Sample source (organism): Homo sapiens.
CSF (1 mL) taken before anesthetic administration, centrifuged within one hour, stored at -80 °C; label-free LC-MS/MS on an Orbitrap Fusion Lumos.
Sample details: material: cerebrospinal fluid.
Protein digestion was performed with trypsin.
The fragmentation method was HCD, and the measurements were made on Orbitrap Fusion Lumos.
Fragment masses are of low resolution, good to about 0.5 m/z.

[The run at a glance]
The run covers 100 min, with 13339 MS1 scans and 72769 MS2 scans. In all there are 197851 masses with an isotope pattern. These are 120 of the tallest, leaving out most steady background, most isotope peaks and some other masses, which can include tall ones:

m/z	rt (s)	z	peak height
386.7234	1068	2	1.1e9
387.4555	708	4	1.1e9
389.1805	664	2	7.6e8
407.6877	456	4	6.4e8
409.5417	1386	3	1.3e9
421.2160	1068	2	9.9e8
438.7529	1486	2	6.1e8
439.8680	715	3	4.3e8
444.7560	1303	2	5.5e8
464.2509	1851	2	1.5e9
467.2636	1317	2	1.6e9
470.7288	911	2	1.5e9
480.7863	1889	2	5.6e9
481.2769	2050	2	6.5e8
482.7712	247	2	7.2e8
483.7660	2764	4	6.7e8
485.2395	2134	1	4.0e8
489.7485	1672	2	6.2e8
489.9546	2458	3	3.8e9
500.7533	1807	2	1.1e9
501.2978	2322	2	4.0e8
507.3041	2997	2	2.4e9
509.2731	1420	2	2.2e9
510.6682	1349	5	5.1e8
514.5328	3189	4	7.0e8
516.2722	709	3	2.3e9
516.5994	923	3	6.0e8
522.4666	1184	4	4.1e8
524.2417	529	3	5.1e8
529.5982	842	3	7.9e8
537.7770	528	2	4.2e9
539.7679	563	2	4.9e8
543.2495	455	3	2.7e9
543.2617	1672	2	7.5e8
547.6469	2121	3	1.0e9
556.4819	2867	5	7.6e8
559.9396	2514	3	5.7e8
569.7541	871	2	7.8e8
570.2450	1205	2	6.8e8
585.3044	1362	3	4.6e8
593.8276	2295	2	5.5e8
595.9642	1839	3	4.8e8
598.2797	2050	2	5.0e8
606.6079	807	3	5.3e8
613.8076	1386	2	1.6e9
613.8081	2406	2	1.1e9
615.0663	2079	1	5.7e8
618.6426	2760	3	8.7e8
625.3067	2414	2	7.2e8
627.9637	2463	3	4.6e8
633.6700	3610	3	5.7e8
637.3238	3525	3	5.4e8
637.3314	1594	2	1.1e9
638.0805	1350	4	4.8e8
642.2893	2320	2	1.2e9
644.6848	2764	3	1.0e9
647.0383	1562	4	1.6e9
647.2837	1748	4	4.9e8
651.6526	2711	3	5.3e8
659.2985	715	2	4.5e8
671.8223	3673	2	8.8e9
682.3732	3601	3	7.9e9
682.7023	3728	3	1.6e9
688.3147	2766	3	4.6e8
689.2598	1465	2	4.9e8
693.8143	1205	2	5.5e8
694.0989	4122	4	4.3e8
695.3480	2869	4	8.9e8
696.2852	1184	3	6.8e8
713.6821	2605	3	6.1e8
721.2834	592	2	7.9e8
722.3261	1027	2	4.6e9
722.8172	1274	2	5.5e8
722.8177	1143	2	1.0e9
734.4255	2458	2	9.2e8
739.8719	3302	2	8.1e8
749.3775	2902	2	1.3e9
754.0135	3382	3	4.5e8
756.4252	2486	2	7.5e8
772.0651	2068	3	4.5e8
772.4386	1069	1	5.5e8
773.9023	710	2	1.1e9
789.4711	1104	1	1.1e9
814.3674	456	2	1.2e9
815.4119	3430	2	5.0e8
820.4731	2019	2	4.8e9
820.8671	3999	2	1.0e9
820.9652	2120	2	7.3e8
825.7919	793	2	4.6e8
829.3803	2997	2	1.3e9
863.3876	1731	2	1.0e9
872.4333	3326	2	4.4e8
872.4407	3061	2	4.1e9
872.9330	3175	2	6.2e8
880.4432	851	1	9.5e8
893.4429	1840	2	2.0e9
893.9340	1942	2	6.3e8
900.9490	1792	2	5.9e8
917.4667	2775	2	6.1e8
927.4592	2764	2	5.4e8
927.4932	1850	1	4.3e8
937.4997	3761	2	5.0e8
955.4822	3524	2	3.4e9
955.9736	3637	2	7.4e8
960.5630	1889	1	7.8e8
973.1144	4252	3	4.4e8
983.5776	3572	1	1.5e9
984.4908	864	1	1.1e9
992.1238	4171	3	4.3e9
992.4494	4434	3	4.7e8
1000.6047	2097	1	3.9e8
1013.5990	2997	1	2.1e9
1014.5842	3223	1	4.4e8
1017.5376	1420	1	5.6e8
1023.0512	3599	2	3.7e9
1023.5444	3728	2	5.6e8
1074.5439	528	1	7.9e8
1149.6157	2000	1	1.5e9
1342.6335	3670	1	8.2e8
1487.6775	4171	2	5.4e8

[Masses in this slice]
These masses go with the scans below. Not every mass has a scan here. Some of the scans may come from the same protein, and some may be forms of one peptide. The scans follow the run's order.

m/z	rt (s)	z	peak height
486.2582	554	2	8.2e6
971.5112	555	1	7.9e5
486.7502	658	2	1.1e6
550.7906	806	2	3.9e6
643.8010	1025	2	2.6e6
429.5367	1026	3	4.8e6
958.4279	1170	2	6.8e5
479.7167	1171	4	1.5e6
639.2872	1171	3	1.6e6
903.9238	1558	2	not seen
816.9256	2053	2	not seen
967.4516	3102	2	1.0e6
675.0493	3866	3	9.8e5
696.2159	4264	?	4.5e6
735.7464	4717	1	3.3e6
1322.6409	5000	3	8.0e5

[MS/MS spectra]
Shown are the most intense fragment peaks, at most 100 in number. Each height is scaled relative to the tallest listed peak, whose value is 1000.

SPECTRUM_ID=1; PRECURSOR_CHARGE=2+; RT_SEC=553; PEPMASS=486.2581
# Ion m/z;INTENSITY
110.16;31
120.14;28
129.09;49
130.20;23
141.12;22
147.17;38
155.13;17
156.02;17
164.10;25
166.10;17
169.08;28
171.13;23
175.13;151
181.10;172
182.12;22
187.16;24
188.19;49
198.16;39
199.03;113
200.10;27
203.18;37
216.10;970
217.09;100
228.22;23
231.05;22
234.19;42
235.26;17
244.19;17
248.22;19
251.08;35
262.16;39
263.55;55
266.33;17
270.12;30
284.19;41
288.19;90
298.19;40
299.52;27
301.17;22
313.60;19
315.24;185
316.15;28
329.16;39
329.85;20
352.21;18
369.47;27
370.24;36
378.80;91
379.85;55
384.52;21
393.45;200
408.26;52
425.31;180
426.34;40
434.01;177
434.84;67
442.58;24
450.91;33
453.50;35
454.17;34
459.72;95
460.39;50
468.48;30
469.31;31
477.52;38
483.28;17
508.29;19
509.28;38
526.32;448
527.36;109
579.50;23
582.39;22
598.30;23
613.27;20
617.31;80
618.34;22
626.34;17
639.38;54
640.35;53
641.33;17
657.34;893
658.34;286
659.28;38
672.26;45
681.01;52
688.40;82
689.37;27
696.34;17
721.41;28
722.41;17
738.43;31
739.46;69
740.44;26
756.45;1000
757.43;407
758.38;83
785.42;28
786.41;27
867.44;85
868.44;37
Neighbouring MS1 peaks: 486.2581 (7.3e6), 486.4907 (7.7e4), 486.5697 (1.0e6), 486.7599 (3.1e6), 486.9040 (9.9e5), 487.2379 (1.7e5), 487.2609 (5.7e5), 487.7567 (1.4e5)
What each peak is: 175.13 (y1 +R); 288.19 (y2 +L); 425.31 (y3 +H); 526.32 (y4 +T); 657.34 (y5 +M); 756.45 (y6 +V); 378.80 (y6++); 216.10 (b2 +SQ); 315.24 (b3 +V); 408.26 (y3-NH3); 509.28 (y4-NH3); 639.38 (y5-H2O); 738.43 (y6-H2O); 867.44 (y7-NH3); 198.16 (b2-H2O); 199.03 (b2-NH3); 298.19 (b3-NH3); 188.19 (a2); 110.16 (Imm-H); 426.34 (y3 isotope); 527.36 (y4 isotope); 658.34 (y5 isotope); 757.43 (y6 isotope); 868.44 (y7-NH3 isotope)
Proposed sequence: SQVMTHLR (prob. 0.99)

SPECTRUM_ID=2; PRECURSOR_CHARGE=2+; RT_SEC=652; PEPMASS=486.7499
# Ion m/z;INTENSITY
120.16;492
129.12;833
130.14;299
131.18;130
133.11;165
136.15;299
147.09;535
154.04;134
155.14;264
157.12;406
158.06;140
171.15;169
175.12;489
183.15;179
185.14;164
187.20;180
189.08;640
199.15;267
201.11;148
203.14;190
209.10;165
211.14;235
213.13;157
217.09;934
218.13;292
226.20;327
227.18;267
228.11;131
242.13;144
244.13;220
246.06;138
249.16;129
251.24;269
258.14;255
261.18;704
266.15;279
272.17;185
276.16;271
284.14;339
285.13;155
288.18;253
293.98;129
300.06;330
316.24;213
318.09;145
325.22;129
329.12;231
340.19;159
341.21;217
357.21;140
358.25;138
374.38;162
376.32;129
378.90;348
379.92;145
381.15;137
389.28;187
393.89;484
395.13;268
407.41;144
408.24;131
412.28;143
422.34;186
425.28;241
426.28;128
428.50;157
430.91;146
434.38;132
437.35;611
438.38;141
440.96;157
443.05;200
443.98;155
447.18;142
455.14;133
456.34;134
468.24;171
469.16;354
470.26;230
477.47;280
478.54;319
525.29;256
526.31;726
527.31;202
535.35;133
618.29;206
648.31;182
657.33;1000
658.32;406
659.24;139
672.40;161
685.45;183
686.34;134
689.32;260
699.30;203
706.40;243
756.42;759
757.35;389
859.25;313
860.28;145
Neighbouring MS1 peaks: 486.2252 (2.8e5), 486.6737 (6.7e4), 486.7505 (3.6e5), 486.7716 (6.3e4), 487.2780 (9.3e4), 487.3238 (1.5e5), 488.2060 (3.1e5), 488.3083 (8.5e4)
Relative to scan 1, this peptide measures about 0.98 Da heavier. Recurring here: that scan's y1, y3, y4, y5, y6 and y6++.
What each peak is: 175.12 (y1 +R); 425.28 (y3 +HL); 526.31 (y4 +T); 657.33 (y5 +M); 756.42 (y6 +V); 378.90 (y6++); 217.09 (b2 +SQ(+0.98)); 316.24 (b3 +V); 447.18 (b4 +M); 157.12 (y1-H2O); 199.15 (b2-H2O); 189.08 (a2); 288.18 (y2 or a3); 527.31 (y4 isotope); 658.32 (y5 isotope); 757.35 (y6 isotope)
Proposed sequence: SQ(+0.98)VMTHLR (prob. 0.99)

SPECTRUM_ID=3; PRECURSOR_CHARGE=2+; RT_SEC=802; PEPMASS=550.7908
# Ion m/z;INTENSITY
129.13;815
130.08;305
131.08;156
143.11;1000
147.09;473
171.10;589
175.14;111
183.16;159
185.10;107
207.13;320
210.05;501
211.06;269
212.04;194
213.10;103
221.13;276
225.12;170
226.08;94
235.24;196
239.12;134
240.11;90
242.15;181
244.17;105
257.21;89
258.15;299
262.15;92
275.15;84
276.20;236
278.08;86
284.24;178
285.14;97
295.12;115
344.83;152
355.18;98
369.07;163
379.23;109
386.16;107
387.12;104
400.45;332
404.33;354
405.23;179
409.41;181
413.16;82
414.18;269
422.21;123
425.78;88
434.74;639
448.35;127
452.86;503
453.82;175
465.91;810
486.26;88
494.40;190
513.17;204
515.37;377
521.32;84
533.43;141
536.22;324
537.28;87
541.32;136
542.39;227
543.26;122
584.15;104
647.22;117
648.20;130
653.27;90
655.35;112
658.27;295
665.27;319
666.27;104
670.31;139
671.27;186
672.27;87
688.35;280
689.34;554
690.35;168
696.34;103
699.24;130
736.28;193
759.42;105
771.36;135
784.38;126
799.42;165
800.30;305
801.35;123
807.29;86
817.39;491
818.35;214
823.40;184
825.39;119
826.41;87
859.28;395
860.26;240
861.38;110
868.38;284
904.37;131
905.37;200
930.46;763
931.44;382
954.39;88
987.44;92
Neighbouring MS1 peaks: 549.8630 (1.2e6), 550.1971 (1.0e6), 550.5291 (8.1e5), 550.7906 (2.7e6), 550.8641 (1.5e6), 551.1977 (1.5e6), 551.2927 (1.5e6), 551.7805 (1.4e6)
What each peak is: 147.09 (y1 +K); 276.20 (y2 +E); 405.23 (y3 +Q(+0.98)); 689.34 (y5 +HF); 817.39 (y6 +Q); 930.46 (y7 +I); 465.91 (y7++); 515.37 (y8++ +V); 171.10 (b2 +AV); 284.24 (b3 +I); 696.34 (b6 +QHF); 825.39 (b7 +Q(+0.98)); 954.39 (b8 +E); 129.13 (y1-H2O); 258.15 (y2-H2O); 671.27 (y5-H2O); 799.42 (y6-H2O); 143.11 (a2); 690.35 (y5 isotope); 818.35 (y6 isotope); 931.44 (y7 isotope)
Proposed sequence: AVIQHFQ(+0.98)EK (prob. 0.75) or AVIQ(+0.98)HFQEK (prob. 0.20)

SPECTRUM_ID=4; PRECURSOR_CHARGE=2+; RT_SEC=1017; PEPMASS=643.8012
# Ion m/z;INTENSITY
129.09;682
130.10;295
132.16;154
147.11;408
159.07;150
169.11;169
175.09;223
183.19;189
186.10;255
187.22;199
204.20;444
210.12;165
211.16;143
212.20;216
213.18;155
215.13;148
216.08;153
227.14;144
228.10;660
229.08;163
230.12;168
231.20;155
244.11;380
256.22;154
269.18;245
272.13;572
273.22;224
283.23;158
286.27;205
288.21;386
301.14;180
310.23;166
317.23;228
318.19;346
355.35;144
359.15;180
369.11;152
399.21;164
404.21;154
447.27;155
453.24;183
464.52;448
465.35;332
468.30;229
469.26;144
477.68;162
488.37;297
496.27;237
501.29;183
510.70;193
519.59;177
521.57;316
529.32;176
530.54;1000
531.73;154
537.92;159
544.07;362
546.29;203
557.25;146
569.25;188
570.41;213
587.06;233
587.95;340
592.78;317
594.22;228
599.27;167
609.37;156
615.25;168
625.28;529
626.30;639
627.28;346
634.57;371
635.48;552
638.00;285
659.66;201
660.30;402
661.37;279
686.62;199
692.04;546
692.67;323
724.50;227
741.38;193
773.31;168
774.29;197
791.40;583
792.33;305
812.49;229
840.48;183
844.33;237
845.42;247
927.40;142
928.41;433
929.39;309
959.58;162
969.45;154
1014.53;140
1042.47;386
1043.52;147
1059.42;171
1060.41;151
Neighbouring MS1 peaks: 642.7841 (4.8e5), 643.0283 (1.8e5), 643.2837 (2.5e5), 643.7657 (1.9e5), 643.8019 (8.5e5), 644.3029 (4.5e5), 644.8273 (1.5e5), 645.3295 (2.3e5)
What each peak is: 147.11 (y1 +K); 204.20 (y2 +G); 318.19 (y3 +N); 447.27 (y4 +Q(+0.98)); 546.29 (y5 +V); 660.30 (y6 +N); 791.40 (y7 +M); 928.41 (y8 +H); 1059.42 (y9 +M); 530.54 (y9++); 228.10 (b2 +LN); 359.15 (b3 +M); 496.27 (b4 +H); 741.38 (b6 +MN); 840.48 (b7 +V); 969.45 (b8 +Q(+0.98)); 129.09 (y1-H2O); 186.10 (y2-H2O); 301.14 (y3-NH3); 210.12 (b2-H2O); 468.30 (a4); 634.57 (precursor-H2O++); 792.33 (y7 isotope); 929.39 (y8 isotope)
Proposed sequence: LNMHMNVQ(+0.98)NGK (prob. 0.85) or LNMHMNVQN(+0.98)GK (prob. 0.10)

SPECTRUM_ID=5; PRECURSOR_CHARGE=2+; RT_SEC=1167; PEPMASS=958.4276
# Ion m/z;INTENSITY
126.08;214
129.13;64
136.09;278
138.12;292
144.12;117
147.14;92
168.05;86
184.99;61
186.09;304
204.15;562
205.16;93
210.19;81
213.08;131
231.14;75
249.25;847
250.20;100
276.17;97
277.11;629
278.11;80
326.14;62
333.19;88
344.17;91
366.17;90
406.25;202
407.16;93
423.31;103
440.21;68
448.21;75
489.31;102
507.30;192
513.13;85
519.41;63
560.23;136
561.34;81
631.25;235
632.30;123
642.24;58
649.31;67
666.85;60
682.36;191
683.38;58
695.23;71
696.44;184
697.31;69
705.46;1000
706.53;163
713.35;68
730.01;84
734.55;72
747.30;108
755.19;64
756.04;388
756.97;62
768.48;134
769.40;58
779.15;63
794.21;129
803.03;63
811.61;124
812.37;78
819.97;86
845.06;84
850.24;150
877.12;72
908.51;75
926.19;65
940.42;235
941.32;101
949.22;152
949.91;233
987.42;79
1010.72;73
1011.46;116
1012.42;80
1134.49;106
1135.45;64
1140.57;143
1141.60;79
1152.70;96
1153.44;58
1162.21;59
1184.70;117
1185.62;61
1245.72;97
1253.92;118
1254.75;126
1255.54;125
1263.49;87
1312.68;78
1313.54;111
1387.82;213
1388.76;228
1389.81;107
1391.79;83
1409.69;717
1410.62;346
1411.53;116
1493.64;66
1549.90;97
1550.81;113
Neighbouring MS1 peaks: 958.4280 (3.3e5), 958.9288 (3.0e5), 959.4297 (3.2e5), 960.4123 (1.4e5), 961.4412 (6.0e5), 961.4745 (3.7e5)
What each peak is: 147.14 (y1 +K); 276.17 (y2 +Q(+0.98)); 423.31 (y3 +F); 560.23 (y4 +H); 631.25 (y5 +A); 768.48 (y6 +H); 1011.46 (y8 +NE); 1140.57 (y9 +E); 1255.54 (y10 +D); 1312.68 (y11 +G); 1409.69 (y12 +P); 705.46 (y12++); 756.04 (y13++ +T); 877.12 (y15++ +LE); 277.11 (b2 +YL); 406.25 (b3 +E); 507.30 (b4 +T); 129.13 (y1-H2O); 489.31 (b4-H2O); 249.25 (a2); 632.30 (y5 isotope); 769.40 (y6 isotope); 1012.42 (y8 isotope); 1141.60 (y9 isotope); 1410.62 (y12 isotope)
Proposed sequence: YLETPGDENEHAHFQ(+0.98)K (prob. 0.99)

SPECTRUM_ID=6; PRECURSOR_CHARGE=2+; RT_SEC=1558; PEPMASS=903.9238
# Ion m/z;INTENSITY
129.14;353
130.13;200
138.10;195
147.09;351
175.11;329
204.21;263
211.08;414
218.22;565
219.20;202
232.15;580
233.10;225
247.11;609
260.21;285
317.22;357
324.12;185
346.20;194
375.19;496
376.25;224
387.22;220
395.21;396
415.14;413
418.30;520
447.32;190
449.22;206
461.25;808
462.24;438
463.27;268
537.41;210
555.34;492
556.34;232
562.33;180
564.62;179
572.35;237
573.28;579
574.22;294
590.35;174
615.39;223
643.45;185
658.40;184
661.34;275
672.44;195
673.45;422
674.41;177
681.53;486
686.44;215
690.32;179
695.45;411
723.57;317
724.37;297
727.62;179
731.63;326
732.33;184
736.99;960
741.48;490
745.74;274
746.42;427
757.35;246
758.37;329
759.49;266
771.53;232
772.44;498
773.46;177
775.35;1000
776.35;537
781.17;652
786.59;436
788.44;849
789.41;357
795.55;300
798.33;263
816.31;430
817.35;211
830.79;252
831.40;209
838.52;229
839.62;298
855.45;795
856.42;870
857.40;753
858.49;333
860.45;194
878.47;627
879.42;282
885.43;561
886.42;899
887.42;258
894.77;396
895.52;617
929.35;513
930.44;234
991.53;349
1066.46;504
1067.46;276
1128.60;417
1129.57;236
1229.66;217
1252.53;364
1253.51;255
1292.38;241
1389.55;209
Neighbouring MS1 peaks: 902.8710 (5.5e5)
What each peak is: 147.09 (y1 +K); 218.22 (y2 +A); 317.22 (y3 +V); 418.30 (y4 +T); 555.34 (y5 +H); 741.48 (y6 +W); 878.47 (y7 +H); 991.53 (y8 +L); 1128.60 (y9 +H); 1229.66 (y10 +T); 615.39 (y10++); 731.63 (y12++ +CE); 781.17 (y13++ +V); 838.52 (y14++ +D); 247.11 (b2 +MD); 346.20 (b3 +V); 449.22 (b4 +C); 816.31 (b7 +ETH); 929.35 (b8 +L); 1066.46 (b9 +H); 1252.53 (b10 +W); 1389.55 (b11 +H); 695.45 (b11++); 795.55 (b13++ +TV); 129.14 (y1-H2O); 537.41 (y5-H2O); 860.45 (y7-H2O); 661.34 (b6-H2O); 798.33 (b7-H2O); 894.77 (precursor-H2O++); 556.34 (y5 isotope); 817.35 (b7 isotope); 879.42 (y7 isotope); 930.44 (b8 isotope); 1067.46 (b9 isotope); 1129.57 (y9 isotope); 1253.51 (b10 isotope)
Proposed sequence: MDVCETHLHWHTVAK (prob. 0.99)

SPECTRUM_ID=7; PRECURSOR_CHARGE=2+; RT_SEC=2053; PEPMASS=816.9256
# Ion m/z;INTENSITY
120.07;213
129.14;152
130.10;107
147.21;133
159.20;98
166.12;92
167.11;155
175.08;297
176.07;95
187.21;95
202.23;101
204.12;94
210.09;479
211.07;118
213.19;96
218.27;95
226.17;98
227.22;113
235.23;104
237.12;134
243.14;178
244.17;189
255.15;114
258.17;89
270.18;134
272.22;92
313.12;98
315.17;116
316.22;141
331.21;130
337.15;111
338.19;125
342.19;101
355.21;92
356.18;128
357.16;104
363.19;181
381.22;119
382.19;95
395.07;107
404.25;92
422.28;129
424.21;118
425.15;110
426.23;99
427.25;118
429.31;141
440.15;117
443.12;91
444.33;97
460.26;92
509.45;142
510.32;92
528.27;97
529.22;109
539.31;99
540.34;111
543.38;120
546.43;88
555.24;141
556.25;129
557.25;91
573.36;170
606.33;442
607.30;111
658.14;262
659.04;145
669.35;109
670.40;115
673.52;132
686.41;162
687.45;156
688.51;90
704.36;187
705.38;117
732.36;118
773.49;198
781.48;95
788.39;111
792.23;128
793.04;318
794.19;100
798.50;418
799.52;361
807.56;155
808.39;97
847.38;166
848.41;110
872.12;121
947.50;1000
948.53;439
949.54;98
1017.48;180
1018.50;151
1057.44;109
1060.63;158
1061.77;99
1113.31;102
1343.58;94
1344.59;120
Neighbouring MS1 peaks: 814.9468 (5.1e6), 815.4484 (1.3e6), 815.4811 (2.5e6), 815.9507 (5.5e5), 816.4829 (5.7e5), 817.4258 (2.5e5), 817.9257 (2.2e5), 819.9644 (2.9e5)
What each peak is: 147.21 (y1 +K); 244.17 (y2 +P); 381.22 (y3 +H); 606.33 (y6 +PGA); 947.50 (y9 +PMI); 1060.63 (y10 +I); 243.14 (b2 +LE); 357.16 (b3 +N); 444.33 (b4 +S); 573.36 (b5 +E); 686.41 (b6 +I); 129.14 (y1-H2O); 226.17 (y2-H2O); 363.19 (y3-H2O); 427.25 (b4-NH3); 555.24 (b5-H2O); 669.35 (b6-NH3); 607.30 (y6 isotope); 948.53 (y9 isotope); 1061.77 (y10 isotope)
Proposed sequence: LENSEIPMIPGAHPK (prob. 0.99)

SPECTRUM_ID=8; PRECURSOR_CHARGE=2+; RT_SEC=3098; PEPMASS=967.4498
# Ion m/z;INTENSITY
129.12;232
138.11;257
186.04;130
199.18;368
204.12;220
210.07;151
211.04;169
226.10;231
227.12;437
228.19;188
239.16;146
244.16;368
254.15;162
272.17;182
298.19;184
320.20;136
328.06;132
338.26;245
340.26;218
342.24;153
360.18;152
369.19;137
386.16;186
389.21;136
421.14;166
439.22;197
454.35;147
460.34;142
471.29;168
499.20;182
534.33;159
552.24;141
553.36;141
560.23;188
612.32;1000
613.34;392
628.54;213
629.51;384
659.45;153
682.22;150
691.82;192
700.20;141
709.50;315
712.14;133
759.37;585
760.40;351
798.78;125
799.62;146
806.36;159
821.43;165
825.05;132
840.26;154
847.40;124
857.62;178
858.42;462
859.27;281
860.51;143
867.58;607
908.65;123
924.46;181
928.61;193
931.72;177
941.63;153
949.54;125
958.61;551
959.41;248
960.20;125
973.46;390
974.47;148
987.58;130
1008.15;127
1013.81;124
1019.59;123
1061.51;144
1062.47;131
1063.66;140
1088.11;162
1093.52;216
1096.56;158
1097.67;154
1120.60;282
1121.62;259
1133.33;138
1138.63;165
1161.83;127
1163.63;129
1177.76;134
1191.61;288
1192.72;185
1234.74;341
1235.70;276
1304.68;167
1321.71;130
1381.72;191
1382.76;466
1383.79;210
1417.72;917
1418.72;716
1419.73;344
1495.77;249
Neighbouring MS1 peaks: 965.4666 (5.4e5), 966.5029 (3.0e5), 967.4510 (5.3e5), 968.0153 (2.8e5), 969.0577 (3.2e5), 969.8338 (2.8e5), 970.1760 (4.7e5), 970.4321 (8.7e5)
What each peak is: 272.17 (y2 +PR); 386.16 (y3 +N); 612.32 (y5 +PE); 759.37 (y6 +F); 858.42 (y7 +V); 973.46 (y8 +D); 1120.60 (y9 +F); 1191.61 (y10 +A); 1417.72 (y12 +PQ(+0.98)); 709.50 (y12++); 244.16 (b3 +GSV); 254.15 (y2-H2O); 369.19 (y3-NH3); 226.10 (b3-H2O); 499.20 (b6-H2O); 1304.68 (b13-H2O); 360.18 (a5); 958.61 (precursor-H2O++); 613.34 (y5 isotope); 760.40 (y6 isotope); 859.27 (y7 isotope); 974.47 (y8 isotope); 1192.72 (y10 isotope); 1418.72 (y12 isotope)
Proposed sequence: GSVGSEPQ(+0.98)AFDVFPENPR (prob. 0.95)

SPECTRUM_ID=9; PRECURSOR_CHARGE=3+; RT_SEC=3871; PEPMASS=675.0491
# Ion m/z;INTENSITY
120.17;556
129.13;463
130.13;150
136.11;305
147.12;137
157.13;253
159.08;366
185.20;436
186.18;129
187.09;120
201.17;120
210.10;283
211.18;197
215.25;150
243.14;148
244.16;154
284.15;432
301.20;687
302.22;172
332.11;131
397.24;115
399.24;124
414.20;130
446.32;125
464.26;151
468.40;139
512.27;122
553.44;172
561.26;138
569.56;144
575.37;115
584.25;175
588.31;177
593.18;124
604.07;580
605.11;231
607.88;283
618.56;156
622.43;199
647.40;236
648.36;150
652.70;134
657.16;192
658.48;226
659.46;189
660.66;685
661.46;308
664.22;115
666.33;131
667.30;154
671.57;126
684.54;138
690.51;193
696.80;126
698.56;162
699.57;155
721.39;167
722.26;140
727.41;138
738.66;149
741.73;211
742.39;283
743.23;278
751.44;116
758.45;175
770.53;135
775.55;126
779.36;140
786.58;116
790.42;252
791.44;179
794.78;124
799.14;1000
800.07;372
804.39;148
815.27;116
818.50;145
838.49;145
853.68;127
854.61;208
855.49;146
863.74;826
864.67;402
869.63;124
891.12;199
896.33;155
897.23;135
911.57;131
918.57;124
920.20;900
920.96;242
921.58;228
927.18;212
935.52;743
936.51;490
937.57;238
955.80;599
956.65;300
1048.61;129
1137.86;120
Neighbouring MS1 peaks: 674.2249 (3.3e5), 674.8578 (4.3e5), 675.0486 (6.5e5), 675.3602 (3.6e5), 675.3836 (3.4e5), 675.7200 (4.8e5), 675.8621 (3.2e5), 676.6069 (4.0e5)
What each peak is: 622.43 (y5); 721.39 (y6 +V); 921.58 (y8 +Q(+0.98)A); 553.44 (y10++ +AL); 604.07 (y11++ +T); 660.66 (y12++ +I); 799.14 (y14++ +NY); 863.74 (y15++ +E); 920.20 (y16++ +L); 955.80 (y17++ +A); 185.20 (b2 +LA); 918.57 (b8); 157.13 (a2 or y1-H2O); 136.11 (Imm-Y)
Proposed sequence: LALENYITALQ(+0.98)AVPPRPR (prob. 0.90)

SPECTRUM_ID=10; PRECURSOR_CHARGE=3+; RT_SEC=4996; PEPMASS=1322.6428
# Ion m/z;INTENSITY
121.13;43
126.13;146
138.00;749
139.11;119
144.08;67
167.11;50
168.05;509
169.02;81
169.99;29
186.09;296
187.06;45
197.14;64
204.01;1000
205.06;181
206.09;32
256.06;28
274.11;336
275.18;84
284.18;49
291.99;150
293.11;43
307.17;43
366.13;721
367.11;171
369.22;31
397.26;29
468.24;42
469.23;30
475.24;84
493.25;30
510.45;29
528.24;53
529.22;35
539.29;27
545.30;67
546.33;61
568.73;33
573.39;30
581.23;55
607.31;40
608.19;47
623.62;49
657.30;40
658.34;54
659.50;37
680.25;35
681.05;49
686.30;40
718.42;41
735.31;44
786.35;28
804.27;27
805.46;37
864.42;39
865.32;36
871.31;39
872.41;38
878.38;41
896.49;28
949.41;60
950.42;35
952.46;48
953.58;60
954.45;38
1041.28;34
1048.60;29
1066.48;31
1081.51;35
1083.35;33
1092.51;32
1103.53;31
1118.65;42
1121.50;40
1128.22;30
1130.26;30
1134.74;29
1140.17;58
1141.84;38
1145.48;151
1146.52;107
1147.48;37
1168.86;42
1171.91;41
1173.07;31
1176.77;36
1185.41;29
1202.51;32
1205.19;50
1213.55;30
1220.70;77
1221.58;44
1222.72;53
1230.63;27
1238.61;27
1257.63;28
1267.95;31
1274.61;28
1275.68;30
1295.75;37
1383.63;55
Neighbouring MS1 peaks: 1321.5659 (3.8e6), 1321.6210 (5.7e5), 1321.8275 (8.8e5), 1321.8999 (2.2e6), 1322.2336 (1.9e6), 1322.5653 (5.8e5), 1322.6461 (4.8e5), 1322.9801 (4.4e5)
What each peak is: 307.17 (y2 +C(+57.02)K); 493.25 (y3 +W); 607.31 (y4 +N); 735.31 (y5 +Q); 949.41 (y7 +TI); 1048.60 (y8 +V); 1145.48 (y9 +P); 1274.61 (y10 +Q(+0.98)); 864.42 (b7); 1121.50 (b9 +QE); 1383.63 (b11 +VY); 1202.51 (b10-H2O); 475.24 (y3-H2O or y7++); 950.42 (y7 isotope); 1146.52 (y9 isotope)
Proposed sequence: EGILQYC(+57.02)QEVYPELQITNVVEANQ(+0.98)PVTIQNWC(+57.02)K as its M+1 isotope (prob. 0.60) or EGILQYC(+57.02)QEVYPELQ(+0.98)ITNVVEANQPVTIQNWC(+57.02)K as its M+1 isotope (prob. 0.30)

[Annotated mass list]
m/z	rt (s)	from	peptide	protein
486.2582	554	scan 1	SQVMTHLR	APP
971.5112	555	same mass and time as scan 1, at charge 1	SQVMTHLR	APP
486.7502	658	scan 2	SQ(+0.98)VMTHLR	APP
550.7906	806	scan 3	AVIQHFQ(+0.98)EK (site uncertain)	APP
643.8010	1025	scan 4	LNMHMNVQ(+0.98)NGK (site uncertain)	APP
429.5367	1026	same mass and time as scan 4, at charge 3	LNMHMNVQ(+0.98)NGK (site uncertain)	APP
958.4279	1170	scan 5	YLETPGDENEHAHFQ(+0.98)K	APP
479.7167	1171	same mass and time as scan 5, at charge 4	YLETPGDENEHAHFQ(+0.98)K	APP
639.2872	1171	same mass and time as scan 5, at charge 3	YLETPGDENEHAHFQ(+0.98)K	APP
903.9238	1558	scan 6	MDVCETHLHWHTVAK	APP
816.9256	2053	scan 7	LENSEIPMIPGAHPK	PRRT3
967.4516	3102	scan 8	GSVGSEPQ(+0.98)AFDVFPENPR	PRRT3
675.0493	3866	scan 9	LALENYITALQ(+0.98)AVPPRPR	APP
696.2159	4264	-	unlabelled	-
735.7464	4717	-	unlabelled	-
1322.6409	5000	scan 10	EGILQYC(+57.02)QEVYPELQITNVVEANQ(+0.98)PVTIQNWC(+57.02)K as its M+1 isotope (uncertain)	APP

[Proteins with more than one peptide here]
- Scans 1, 2, 3, 4, 5, 6, 9 and 10: 7 peptides of Amyloid-beta precursor protein (APP, P05067). These scans cover residues 41-51, 67-99, 141-155, 378-393, 430-438, 471-488 and 528-535 of its 770 residues.
- Scans 7 and 8: 2 peptides of Proline-rich transmembrane protein 3 (PRRT3, Q5FWE3). These scans cover residues 34-66 of its 981 residues.